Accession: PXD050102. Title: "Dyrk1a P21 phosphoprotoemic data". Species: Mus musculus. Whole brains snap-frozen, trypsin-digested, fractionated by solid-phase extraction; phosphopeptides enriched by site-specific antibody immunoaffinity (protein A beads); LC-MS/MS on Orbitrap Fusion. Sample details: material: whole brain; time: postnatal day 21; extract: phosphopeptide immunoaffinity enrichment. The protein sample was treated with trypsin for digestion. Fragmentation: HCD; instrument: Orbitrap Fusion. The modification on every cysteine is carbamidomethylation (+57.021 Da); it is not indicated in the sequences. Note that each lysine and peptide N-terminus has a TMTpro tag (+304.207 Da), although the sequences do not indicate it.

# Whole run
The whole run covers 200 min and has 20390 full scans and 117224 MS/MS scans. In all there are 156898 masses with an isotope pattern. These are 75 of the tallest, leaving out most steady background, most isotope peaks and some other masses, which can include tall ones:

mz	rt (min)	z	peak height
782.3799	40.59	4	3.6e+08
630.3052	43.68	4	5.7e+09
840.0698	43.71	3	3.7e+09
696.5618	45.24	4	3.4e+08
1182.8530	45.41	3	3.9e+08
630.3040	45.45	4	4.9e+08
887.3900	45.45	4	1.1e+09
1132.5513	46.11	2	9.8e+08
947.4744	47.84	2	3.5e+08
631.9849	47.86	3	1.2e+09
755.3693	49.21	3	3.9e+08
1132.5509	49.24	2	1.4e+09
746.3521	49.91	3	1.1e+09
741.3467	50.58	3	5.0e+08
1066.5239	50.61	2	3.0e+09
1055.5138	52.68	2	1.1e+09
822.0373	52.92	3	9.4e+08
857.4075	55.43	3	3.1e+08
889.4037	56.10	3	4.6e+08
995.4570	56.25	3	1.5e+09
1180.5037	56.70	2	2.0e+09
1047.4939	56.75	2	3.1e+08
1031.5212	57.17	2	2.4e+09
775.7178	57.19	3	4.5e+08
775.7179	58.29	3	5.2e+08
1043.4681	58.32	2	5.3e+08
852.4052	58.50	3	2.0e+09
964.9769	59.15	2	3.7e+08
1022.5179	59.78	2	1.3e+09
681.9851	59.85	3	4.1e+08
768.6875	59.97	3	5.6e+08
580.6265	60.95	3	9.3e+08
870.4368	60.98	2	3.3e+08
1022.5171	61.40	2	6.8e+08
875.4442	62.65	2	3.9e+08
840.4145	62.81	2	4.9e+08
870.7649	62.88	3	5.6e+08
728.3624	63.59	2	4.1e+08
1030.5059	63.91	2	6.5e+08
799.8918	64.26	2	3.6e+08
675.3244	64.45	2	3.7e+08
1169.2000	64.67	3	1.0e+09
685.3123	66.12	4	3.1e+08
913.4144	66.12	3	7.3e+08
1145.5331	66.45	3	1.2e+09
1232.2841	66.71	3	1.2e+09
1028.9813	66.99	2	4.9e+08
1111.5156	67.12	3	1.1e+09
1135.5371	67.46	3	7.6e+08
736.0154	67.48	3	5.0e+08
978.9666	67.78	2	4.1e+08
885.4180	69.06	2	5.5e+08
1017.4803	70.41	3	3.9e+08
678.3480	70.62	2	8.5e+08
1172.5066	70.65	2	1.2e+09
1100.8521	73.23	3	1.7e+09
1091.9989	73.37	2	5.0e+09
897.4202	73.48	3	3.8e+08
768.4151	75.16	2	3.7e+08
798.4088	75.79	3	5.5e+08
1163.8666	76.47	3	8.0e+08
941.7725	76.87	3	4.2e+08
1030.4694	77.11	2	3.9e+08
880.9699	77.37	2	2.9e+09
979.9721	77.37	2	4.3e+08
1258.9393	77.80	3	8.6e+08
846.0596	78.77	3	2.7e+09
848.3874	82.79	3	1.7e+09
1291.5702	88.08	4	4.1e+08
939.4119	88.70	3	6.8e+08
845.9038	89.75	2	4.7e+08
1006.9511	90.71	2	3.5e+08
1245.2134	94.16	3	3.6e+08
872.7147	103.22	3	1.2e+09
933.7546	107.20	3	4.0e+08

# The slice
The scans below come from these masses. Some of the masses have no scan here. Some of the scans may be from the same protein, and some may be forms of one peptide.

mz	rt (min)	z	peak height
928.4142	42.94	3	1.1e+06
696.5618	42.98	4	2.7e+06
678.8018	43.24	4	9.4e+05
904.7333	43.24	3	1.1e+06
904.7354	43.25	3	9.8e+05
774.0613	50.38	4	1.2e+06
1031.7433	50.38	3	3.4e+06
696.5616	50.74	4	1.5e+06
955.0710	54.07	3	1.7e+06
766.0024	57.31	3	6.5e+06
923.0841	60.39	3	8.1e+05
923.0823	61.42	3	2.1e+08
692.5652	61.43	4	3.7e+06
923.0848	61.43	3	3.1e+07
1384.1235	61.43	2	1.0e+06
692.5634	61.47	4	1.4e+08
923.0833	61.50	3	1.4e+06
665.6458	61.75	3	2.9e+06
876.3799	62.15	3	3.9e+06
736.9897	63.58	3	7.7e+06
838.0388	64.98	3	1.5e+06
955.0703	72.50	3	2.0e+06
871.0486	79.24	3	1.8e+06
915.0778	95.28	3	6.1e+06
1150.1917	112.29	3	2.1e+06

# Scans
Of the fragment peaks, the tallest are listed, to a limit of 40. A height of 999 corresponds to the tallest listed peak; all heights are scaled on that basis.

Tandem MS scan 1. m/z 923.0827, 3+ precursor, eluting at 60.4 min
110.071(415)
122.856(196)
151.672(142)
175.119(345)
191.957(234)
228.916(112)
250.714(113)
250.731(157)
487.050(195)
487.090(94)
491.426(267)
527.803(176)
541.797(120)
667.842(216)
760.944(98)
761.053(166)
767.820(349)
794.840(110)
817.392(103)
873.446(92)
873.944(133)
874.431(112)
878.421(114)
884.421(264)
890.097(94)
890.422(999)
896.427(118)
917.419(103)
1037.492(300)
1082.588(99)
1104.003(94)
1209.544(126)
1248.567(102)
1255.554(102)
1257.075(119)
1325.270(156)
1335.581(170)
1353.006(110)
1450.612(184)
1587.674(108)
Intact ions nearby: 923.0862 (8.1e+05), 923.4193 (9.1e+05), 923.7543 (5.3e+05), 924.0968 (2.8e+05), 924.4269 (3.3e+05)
Best hit: ASPALGSGHHDGS[Phospho]GDSLEMSSLDR (confidence 90%)
Source protein: Mitochondrial import receptor subunit TOM70 (Tomm70, Q9CZW5)
Annotation: 110.071: immonium H | 175.119: y1 | 541.797: b9 2+ | 667.842: b11 2+ | 890.422: precursor-H3PO4 3+ | 1037.492: y9 | 1082.588: b9 | 1104.003: y22-H3PO4 2+ | 1209.544: y11 | 1335.581: y13-H3PO4 | 1450.612: y14-H3PO4 | 1587.674: y15-H3PO4

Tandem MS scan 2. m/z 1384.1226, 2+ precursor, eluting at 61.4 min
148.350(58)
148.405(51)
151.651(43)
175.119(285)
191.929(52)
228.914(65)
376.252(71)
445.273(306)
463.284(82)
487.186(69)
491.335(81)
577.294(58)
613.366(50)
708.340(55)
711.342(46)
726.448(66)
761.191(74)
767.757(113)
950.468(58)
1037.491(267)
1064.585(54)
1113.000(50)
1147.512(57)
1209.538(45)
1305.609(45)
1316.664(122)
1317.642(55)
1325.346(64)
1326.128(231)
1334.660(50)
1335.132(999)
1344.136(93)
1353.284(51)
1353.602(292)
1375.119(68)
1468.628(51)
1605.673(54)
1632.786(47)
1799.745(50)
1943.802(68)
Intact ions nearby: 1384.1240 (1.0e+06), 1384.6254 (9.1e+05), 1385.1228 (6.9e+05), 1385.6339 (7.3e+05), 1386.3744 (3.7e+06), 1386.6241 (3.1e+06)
Same neutral mass as scan 1, at another charge. A modification may sit on another residue here, which would move the fragments between the two sites. The peaks in common include that scan's y1, y9 and y11.
Best hit: AS[Phospho]PALGSGHHDGSGDSLEMSSLDR (confidence 99%)
Source protein: Mitochondrial import receptor subunit TOM70 (Tomm70, Q9CZW5)
Annotation: 175.119: y1 | 376.252: b1 | 445.273: b2-H3PO4 | 577.294: y5 | 613.366: b4-H3PO4 | 708.340: y6 | 711.342: b4 | 726.448: b5-H3PO4 | 950.468: y8 | 1037.491: y9 | 1064.585: b9-H3PO4 | 1113.000: y22 2+ | 1147.512: y23-H3PO4 2+ | 1209.538: y11 | 1316.664: b11-H3PO4 | 1335.132: precursor-H3PO4 2+ | 1353.602: y13 | 1375.119: precursor-H2O 2+ | 1468.628: y14 | 1605.673: y15 | 1632.786: b15-H3PO4 | 1799.745: y17 | 1943.802: y19

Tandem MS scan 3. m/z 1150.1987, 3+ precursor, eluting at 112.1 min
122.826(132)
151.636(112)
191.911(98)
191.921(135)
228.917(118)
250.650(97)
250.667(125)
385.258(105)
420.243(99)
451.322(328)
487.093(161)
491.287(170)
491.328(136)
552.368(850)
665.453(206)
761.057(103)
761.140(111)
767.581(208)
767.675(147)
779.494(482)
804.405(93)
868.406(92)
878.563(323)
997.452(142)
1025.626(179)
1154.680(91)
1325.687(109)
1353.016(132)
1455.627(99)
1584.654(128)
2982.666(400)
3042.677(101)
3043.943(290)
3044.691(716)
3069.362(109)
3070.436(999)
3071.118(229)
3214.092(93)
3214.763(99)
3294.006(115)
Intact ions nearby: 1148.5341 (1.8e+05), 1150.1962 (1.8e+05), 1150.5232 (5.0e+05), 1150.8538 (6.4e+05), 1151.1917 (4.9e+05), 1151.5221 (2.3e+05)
Best hit: no confident match

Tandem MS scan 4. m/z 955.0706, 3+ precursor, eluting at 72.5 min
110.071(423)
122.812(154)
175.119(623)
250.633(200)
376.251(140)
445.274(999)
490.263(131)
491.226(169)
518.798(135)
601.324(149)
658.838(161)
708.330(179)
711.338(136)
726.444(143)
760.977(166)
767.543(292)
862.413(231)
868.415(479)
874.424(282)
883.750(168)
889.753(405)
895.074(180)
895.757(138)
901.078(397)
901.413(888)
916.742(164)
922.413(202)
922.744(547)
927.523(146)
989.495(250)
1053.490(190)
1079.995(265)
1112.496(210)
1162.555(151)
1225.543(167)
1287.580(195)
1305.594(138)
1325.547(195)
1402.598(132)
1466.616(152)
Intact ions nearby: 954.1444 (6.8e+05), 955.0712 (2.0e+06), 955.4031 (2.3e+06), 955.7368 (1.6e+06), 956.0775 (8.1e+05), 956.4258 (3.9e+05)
Against scan 2, the neutral mass is about 95.96 Da heavier. Recurring here: scan 2's b1, b4 and y1.
Best hit: AS[Phospho]PALGSGHHDGS[Phospho]GDSLEM[Oxidation]SSLDR (confidence 98%)
Source protein: Mitochondrial import receptor subunit TOM70 (Tomm70, Q9CZW5)
Annotation: 110.071: immonium H | 175.119: y1 | 376.251: b1 | 445.274: b2-H3PO4 | 490.263: y4 | 601.324: b10-H3PO4 2+ | 658.838: b11-H3PO4 2+ | 711.338: b4 | 726.444: b5-H3PO4 | 922.413: precursor-H3PO4 3+ | 922.744: precursor-H3PO4 3+ 13C | 927.523: b8-H3PO4 | 989.495: y9-CH4SO | 1053.490: y9 | 1162.555: b9 | 1225.543: y11 | 1466.616: y14-H3PO4

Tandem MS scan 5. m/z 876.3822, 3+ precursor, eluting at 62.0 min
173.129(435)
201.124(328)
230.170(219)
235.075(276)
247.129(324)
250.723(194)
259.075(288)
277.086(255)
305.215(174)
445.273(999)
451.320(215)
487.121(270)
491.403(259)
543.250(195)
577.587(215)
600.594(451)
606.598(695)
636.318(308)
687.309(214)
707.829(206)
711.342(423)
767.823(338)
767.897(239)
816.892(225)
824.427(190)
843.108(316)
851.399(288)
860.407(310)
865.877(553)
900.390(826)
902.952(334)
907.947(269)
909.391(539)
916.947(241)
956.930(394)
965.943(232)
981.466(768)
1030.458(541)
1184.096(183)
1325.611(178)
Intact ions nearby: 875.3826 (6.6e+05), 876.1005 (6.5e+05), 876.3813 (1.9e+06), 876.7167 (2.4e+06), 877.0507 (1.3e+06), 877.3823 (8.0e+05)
Best hit: AS[Phospho]PALGSGHHDGSGDSLEM[Oxidation]SSLD (confidence 90%)
Source protein: Mitochondrial import receptor subunit TOM70 (Tomm70, Q9CZW5)
Annotation: 173.129: internal SL-CO | 201.124: internal SL | 235.075: internal M[Oxidation]S | 247.129: y2 | 259.075: internal EM[Oxidation]-H2O | 277.086: internal EM[Oxidation] | 305.215: cleaved tag | 445.273: b2-H3PO4 | 543.250: b2 | 707.829: b11 2+ | 711.342: b4 | 816.892: b15-H3PO4 2+ | 824.427: b5 | 860.407: b16-H3PO4 2+ | 865.877: b15 2+ | 900.390: b16-H2O 2+ | 909.391: b16 2+ | 916.947: b17-H3PO4 2+ | 956.930: b17-H2O 2+ | 965.943: b17 2+ | 981.466: b18-H3PO4 2+ | 1030.458: b18 2+

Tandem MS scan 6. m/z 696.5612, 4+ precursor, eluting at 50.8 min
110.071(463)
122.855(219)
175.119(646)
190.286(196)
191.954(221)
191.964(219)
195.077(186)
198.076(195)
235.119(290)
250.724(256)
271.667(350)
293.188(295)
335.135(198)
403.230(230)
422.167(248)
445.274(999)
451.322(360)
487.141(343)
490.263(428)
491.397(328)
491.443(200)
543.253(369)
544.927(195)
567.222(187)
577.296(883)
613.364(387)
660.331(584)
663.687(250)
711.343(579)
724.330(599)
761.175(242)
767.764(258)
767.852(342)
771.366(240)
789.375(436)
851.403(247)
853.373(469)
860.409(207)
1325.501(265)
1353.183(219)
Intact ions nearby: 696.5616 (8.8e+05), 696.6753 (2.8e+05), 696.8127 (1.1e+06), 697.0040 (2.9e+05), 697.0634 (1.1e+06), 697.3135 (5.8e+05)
Compared with scan 4, this peptide measures about 79.97 Da lighter. Shared peaks include that scan's b4, y1 and y4.
Best hit: AS[Phospho]PALGSGHHDGSGDSLEM[Oxidation]SSLDR (confidence 90%)
Source protein: Mitochondrial import receptor subunit TOM70 (Tomm70, Q9CZW5)
Annotation: 110.071: immonium H | 175.119: y1 | 403.230: y3 | 445.274: b2-H3PO4 | 490.263: y4 | 543.253: b2 | 577.296: y5 | 613.364: b4-H3PO4 | 660.331: y6-CH4SO | 711.343: b4 | 724.330: y6 | 789.375: y7-CH4SO | 853.373: y7 | 860.409: b16-H3PO4 2+

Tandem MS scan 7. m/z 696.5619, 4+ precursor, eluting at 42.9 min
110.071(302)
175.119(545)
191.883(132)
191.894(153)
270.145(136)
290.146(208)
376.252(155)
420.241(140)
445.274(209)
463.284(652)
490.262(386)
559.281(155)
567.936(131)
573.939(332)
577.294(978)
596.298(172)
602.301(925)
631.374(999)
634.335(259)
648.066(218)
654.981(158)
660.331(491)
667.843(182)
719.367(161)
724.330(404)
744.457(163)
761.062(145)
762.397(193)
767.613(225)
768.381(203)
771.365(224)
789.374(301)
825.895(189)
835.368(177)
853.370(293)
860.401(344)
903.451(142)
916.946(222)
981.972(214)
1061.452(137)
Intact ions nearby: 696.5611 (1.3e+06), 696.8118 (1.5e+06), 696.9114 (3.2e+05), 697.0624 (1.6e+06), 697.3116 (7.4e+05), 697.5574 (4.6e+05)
The same precursor as scan 6, but 8 min earlier. A modification may sit on another residue here, which would move the fragments between the two sites. Shared peaks include that scan's y1, y4, y5, y6 and y7.
Best hit: ASPALGSGHHDGSGDS[Phospho]LEM[Oxidation]SSLDR (confidence 95%)
Source protein: Mitochondrial import receptor subunit TOM70 (Tomm70, Q9CZW5)
Annotation: 110.071: immonium H | 175.119: y1 | 290.146: y2 | 376.252: b1 | 445.274: b2-H2O | 463.284: b2 | 490.262: y4 | 559.281: y5-H2O | 577.294: y5 | 631.374: b4 | 660.331: y6-CH4SO | 667.843: b11 2+ | 724.330: y6 | 744.457: b5 | 768.381: b14 2+ | 789.374: y7-CH4SO | 825.895: b15 2+ | 835.368: y7-H2O | 853.370: y7 | 860.401: b16-H3PO4 2+ | 916.946: b17-H3PO4 2+

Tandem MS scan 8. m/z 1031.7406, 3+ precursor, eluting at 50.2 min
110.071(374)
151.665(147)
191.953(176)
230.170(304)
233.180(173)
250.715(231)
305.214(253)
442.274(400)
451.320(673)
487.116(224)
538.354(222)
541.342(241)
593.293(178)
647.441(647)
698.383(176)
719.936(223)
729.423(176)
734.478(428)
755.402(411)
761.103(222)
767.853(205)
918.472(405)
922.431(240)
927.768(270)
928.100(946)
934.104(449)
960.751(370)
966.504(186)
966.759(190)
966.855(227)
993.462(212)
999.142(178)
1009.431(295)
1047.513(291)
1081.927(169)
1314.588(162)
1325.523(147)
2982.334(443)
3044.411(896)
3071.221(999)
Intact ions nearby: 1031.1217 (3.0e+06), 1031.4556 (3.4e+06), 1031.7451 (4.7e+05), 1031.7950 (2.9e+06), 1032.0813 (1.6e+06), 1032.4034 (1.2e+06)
Best hit: HVTSNASDS[Phospho]ES[Phospho]S[Phospho]YHEYGCSK (confidence 25%); HVTSNAS[Phospho]DSES[Phospho]S[Phospho]YHEYGCSK (confidence 15%); HVTSNASDS[Phospho]ESS[Phospho]Y[Phospho]HEYGCSK (confidence 15%); HVTSNASDS[Phospho]ES[Phospho]SY[Phospho]HEYGCSK (confidence 10%); another sequence or form (confidence 35%)
The site of the modification is ambiguous.
Source protein: a variant or close relative of Disks large homolog 1 (Dlg1, Q811D0), if the peptide is right
Annotation, taking the likeliest candidate: 110.071: immonium H | 305.214: cleaved tag | 442.274: b1 | 451.320: y1 | 538.354: y2 | 541.342: b2 | 593.293: b9-H3PO4 2+ | 698.383: y3 | 729.423: b4 | 755.402: y4 | 918.472: y5 | 1047.513: y6

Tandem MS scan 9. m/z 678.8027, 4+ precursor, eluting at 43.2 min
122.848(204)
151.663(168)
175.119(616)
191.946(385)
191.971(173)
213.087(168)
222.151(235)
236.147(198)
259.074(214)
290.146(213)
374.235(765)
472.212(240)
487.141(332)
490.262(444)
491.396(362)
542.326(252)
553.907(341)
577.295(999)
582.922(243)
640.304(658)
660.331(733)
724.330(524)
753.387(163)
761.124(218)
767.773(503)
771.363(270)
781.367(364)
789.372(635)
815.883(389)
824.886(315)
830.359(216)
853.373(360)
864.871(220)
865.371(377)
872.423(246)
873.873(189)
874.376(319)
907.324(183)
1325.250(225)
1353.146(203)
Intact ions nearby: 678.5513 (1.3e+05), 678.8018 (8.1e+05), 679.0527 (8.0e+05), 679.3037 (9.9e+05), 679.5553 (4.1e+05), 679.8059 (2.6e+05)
Relative to scan 6, this peptide measures about 71.03 Da lighter. Shared peaks include scan 6's y1, y4, y5, y6 and y7. Shifted by that mass: that scan's b2 to 472.212 (b1 here), b4 to 640.304 (b3 here).
Best hit: S[Phospho]PALGSGHHDGSGDSLEM[Oxidation]SSLDR (confidence 99%)
Source protein: Mitochondrial import receptor subunit TOM70 (Tomm70, Q9CZW5)
Annotation: 175.119: y1 | 290.146: y2 | 472.212: b1 | 490.262: y4 | 542.326: b3-H3PO4 | 553.907: b14 3+ | 577.295: y5 | 582.922: b15 3+ | 640.304: b3 | 660.331: y6-CH4SO | 724.330: y6 | 753.387: b4 | 781.367: b14-H3PO4 2+ | 789.372: y7-CH4SO | 824.886: b15-H3PO4 2+ | 830.359: b14 2+ | 853.373: y7 | 864.871: b15-H2O 2+ | 865.371: b15-H2O 2+ 13C | 873.873: b15 2+ | 874.376: b15 2+ 13C

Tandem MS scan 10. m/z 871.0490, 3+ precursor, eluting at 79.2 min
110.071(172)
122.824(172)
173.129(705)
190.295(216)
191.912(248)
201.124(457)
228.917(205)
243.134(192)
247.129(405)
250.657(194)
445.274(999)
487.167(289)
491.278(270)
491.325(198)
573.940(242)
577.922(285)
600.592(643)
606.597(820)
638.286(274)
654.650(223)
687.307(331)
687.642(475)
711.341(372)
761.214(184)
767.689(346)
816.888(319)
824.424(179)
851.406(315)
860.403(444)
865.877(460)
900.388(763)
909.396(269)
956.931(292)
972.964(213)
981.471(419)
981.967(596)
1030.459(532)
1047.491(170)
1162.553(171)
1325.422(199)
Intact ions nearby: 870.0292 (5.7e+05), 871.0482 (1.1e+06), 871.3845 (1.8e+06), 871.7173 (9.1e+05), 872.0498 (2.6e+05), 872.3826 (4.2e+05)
Against scan 5, the neutral mass is about 16.00 Da lighter. The peaks in common include scan 5's b4, b5, b15 2+, b16 2+, b18 2+ and y2.
Best hit: AS[Phospho]PALGSGHHDGSGDSLEMSSLD (confidence 90%)
Source protein: Mitochondrial import receptor subunit TOM70 (Tomm70, Q9CZW5)
Annotation: 110.071: immonium H | 173.129: internal SL-CO | 201.124: internal SL | 243.134: internal LE | 247.129: y2 | 445.274: b2-H3PO4 | 711.341: b4 | 816.888: b15-H3PO4 2+ | 824.424: b5 | 860.403: b16-H3PO4 2+ | 865.877: b15 2+ | 900.388: b16-H2O 2+ | 909.396: b16 2+ | 956.931: b17-H2O 2+ | 981.471: b18-H3PO4 2+ | 981.967: b18-H3PO4 2+ 13C | 1030.459: b18 2+ | 1162.553: b9

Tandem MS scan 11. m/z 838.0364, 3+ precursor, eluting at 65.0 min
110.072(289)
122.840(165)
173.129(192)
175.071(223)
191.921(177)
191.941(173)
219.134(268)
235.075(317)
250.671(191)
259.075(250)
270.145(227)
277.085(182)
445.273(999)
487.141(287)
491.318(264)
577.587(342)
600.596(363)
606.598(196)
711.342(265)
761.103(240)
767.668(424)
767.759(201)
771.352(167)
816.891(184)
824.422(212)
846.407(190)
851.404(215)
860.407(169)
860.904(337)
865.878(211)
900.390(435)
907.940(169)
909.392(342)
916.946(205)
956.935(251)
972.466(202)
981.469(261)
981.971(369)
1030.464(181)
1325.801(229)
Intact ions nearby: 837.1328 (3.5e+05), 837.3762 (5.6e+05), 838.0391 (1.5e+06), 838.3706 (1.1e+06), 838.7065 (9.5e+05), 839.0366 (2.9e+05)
Relative to scan 5, this peptide measures about 115.04 Da lighter. The peaks in common include that scan's b4, b5, b15 2+, b16 2+ and b18 2+.
Best hit: AS[Phospho]PALGSGHHDGSGDSLEM[Oxidation]SSL (confidence 90%)
Source protein: Mitochondrial import receptor subunit TOM70 (Tomm70, Q9CZW5)
Annotation: 110.072: immonium H | 175.071: internal SS | 219.134: y2 | 235.075: internal M[Oxidation]S | 259.075: internal EM[Oxidation]-H2O | 277.085: internal EM[Oxidation] | 445.273: b2-H3PO4 | 711.342: b4 | 816.891: b15-H3PO4 2+ | 824.422: b5 | 860.407: b16-H3PO4 2+ | 860.904: b16-H3PO4 2+ 13C | 865.878: b15 2+ | 900.390: b16-H2O 2+ | 909.392: b16 2+ | 916.946: b17-H3PO4 2+ | 956.935: b17-H2O 2+ | 981.469: b18-H3PO4 2+ | 981.971: b18-H3PO4 2+ 13C | 1030.464: b18 2+

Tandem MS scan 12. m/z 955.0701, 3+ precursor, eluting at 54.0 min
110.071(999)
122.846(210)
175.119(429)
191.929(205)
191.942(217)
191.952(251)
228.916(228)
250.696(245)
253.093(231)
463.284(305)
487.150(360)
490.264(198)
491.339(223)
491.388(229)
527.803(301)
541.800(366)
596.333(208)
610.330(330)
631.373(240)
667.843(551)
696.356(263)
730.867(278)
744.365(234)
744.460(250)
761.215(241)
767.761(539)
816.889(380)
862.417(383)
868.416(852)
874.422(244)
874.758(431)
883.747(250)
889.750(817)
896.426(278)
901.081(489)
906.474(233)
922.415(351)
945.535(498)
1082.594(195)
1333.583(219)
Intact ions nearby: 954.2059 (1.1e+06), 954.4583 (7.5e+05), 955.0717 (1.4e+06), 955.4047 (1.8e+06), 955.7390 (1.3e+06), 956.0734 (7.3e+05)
Relative to scan 7, this peptide measures about 79.97 Da heavier. Shared peaks include that scan's b2, b4, b5, b11 2+, y1 and y4.
Best hit: ASPALGSGHHDGS[Phospho]GDSLEM[Oxidation]S[Phospho]SLDR (confidence 55%); ASPALGSGHHDGS[Phospho]GDS[Phospho]LEM[Oxidation]SSLDR (confidence 40%)
The site of the modification is ambiguous.
Source protein: Mitochondrial import receptor subunit TOM70 (Tomm70, Q9CZW5)
Annotation, taking the likeliest candidate: 110.071: immonium H | 175.119: y1 | 253.093: internal HD | 463.284: b2 | 490.264: y4 | 541.800: b9 2+ | 610.330: b10 2+ | 631.373: b4 | 667.843: b11 2+ | 696.356: b12 2+ | 730.867: b13-H3PO4 2+ | 744.460: b5 | 816.889: b15-H3PO4 2+ | 922.415: precursor-H3PO4 3+ | 945.535: b8 | 1082.594: b9

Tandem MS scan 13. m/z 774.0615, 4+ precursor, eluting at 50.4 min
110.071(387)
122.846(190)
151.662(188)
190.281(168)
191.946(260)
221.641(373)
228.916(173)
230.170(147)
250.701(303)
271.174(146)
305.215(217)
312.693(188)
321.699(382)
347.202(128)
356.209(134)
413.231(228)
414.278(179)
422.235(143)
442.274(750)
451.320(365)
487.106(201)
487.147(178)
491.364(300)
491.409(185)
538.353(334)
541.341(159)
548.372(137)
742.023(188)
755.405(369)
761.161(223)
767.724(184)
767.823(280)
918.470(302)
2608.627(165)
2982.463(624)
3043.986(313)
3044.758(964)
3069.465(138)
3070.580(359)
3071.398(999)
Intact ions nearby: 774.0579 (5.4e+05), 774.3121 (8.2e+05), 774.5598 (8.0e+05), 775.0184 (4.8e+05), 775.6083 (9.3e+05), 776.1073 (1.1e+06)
Best hit: HVTS[Phospho]NASDS[Phospho]ESS[Phospho]YHEYGCSK (confidence 10%); HVTS[Phospho]NASDS[Phospho]ES[Phospho]SYHEYGCSK (confidence 10%); HVTS[Phospho]NASDSES[Phospho]S[Phospho]YHEYGCSK (confidence 10%); HVTS[Phospho]NAS[Phospho]DS[Phospho]ESSYHEYGCSK (confidence 5%); another sequence or form (confidence 65%)
The site of the modification is ambiguous.
Source protein: a variant or close relative of Disks large homolog 1 (Dlg1, Q811D0), if the peptide is right
Annotation, taking the likeliest candidate: 110.071: immonium H | 221.641: b1 2+ | 271.174: b2 2+ | 305.215: cleaved tag | 312.693: b3-H2O 2+ | 321.699: b3 2+ | 356.209: b4-H3PO4 2+ | 413.231: b5-H3PO4 2+ | 414.278: a1 | 442.274: b1 | 451.320: y1 | 538.353: y2 | 541.341: b2 | 755.405: y4 | 918.470: y5

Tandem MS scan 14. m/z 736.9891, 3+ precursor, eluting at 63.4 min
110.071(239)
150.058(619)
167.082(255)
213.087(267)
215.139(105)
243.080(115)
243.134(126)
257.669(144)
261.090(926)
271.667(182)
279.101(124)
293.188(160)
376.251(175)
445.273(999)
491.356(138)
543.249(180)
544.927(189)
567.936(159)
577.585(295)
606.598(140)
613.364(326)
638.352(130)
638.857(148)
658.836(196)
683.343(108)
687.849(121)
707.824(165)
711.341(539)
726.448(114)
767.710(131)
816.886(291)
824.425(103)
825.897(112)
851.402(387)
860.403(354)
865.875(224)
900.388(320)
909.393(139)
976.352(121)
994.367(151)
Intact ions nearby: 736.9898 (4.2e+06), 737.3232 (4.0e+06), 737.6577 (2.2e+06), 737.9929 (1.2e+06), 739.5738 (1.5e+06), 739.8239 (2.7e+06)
Against scan 10, this peptide measures about 402.18 Da lighter. Recurring here: that scan's b4, b5, b15 2+ and b16 2+.
Best hit: AS[Phospho]PALGSGHHDGSGDSLEM (confidence 99%)
Source protein: Mitochondrial import receptor subunit TOM70 (Tomm70, Q9CZW5)
Annotation: 110.071: immonium H | 150.058: y1 | 215.139: internal LE-CO | 243.134: internal LE | 261.090: y2-H2O | 279.101: y2 | 376.251: b1 | 445.273: b2-H3PO4 | 543.249: b2 | 613.364: b4-H3PO4 | 658.836: b11-H3PO4 2+ | 683.343: a4 | 707.824: b11 2+ | 711.341: b4 | 726.448: b5-H3PO4 | 816.886: b15-H3PO4 2+ | 824.425: b5 | 860.403: b16-H3PO4 2+ | 865.875: b15 2+ | 900.388: b16-H2O 2+ | 909.393: b16 2+

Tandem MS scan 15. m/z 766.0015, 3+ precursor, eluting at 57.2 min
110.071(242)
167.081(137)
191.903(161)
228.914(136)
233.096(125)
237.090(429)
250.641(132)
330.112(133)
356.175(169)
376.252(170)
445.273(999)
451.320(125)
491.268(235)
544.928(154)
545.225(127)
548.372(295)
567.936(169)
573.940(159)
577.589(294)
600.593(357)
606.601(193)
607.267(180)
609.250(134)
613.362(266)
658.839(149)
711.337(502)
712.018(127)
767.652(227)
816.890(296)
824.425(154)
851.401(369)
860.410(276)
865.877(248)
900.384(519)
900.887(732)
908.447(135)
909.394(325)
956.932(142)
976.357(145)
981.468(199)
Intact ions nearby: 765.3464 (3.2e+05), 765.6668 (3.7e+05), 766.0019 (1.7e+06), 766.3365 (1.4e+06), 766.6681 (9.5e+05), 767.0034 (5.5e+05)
Compared with scan 14, the neutral mass is about 87.04 Da heavier. Shared peaks include that scan's b1, b4, b5, b15 2+ and b16 2+. Moved by the same mass: that scan's y1 to 237.090 (y2 here).
Best hit: AS[Phospho]PALGSGHHDGSGDSLEMS (confidence 90%)
Source protein: Mitochondrial import receptor subunit TOM70 (Tomm70, Q9CZW5)
Annotation: 110.071: immonium H | 237.090: y2 | 376.252: b1 | 445.273: b2-H3PO4 | 613.362: b4-H3PO4 | 658.839: b11-H3PO4 2+ | 711.337: b4 | 816.890: b15-H3PO4 2+ | 824.425: b5 | 860.410: b16-H3PO4 2+ | 865.877: b15 2+ | 900.384: b16-H2O 2+ | 900.887: b16-H2O 2+ 13C | 909.394: b16 2+ | 956.932: b17-H2O 2+ | 981.468: b18-H3PO4 2+

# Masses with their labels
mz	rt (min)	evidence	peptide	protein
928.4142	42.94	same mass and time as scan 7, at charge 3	ASPALGSGHHDGSGDS[Phospho]LEM[Oxidation]SSLDR	Tomm70
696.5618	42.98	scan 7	ASPALGSGHHDGSGDS[Phospho]LEM[Oxidation]SSLDR	Tomm70
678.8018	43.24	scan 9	S[Phospho]PALGSGHHDGSGDSLEM[Oxidation]SSLDR	Tomm70
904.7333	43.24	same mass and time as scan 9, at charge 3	S[Phospho]PALGSGHHDGSGDSLEM[Oxidation]SSLDR	Tomm70
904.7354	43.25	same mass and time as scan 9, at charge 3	S[Phospho]PALGSGHHDGSGDSLEM[Oxidation]SSLDR	Tomm70
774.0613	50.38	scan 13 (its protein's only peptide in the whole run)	HVTS[Phospho]NASDS[Phospho]ESS[Phospho]YHEYGCSK (only a guess)	a variant or close relative of Dlg1, if the peptide is right (rests on one peptide)
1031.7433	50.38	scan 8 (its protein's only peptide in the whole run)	HVTSNASDS[Phospho]ES[Phospho]S[Phospho]YHEYGCSK (only a guess)	a variant or close relative of Dlg1, if the peptide is right (rests on one peptide)
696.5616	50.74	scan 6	AS[Phospho]PALGSGHHDGSGDSLEM[Oxidation]SSLDR	Tomm70
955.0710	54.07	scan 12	ASPALGSGHHDGS[Phospho]GDSLEM[Oxidation]S[Phospho]SLDR (site uncertain)	Tomm70
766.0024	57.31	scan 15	AS[Phospho]PALGSGHHDGSGDSLEMS	Tomm70
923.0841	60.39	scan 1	ASPALGSGHHDGS[Phospho]GDSLEMSSLDR	Tomm70
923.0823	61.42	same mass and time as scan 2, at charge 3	AS[Phospho]PALGSGHHDGSGDSLEMSSLDR	Tomm70
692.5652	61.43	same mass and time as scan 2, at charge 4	AS[Phospho]PALGSGHHDGSGDSLEMSSLDR	Tomm70
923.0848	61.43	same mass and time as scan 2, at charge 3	AS[Phospho]PALGSGHHDGSGDSLEMSSLDR	Tomm70
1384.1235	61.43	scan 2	AS[Phospho]PALGSGHHDGSGDSLEMSSLDR	Tomm70
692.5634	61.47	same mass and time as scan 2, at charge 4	AS[Phospho]PALGSGHHDGSGDSLEMSSLDR	Tomm70
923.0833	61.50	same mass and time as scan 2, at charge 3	AS[Phospho]PALGSGHHDGSGDSLEMSSLDR	Tomm70
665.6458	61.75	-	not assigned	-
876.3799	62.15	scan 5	AS[Phospho]PALGSGHHDGSGDSLEM[Oxidation]SSLD	Tomm70
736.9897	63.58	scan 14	AS[Phospho]PALGSGHHDGSGDSLEM	Tomm70
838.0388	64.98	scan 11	AS[Phospho]PALGSGHHDGSGDSLEM[Oxidation]SSL	Tomm70
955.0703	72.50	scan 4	AS[Phospho]PALGSGHHDGS[Phospho]GDSLEM[Oxidation]SSLDR	Tomm70
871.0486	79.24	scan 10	AS[Phospho]PALGSGHHDGSGDSLEMSSLD	Tomm70
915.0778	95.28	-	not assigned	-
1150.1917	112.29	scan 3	not assigned	-

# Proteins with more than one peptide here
- Scans 1, 2, 4, 5, 6, 7, 9, 10, 11, 12, 14 and 15: 6 peptides of Mitochondrial import receptor subunit TOM70 (Tomm70, Q9CZW5). These scans cover residues 93-116 of its 611 residues.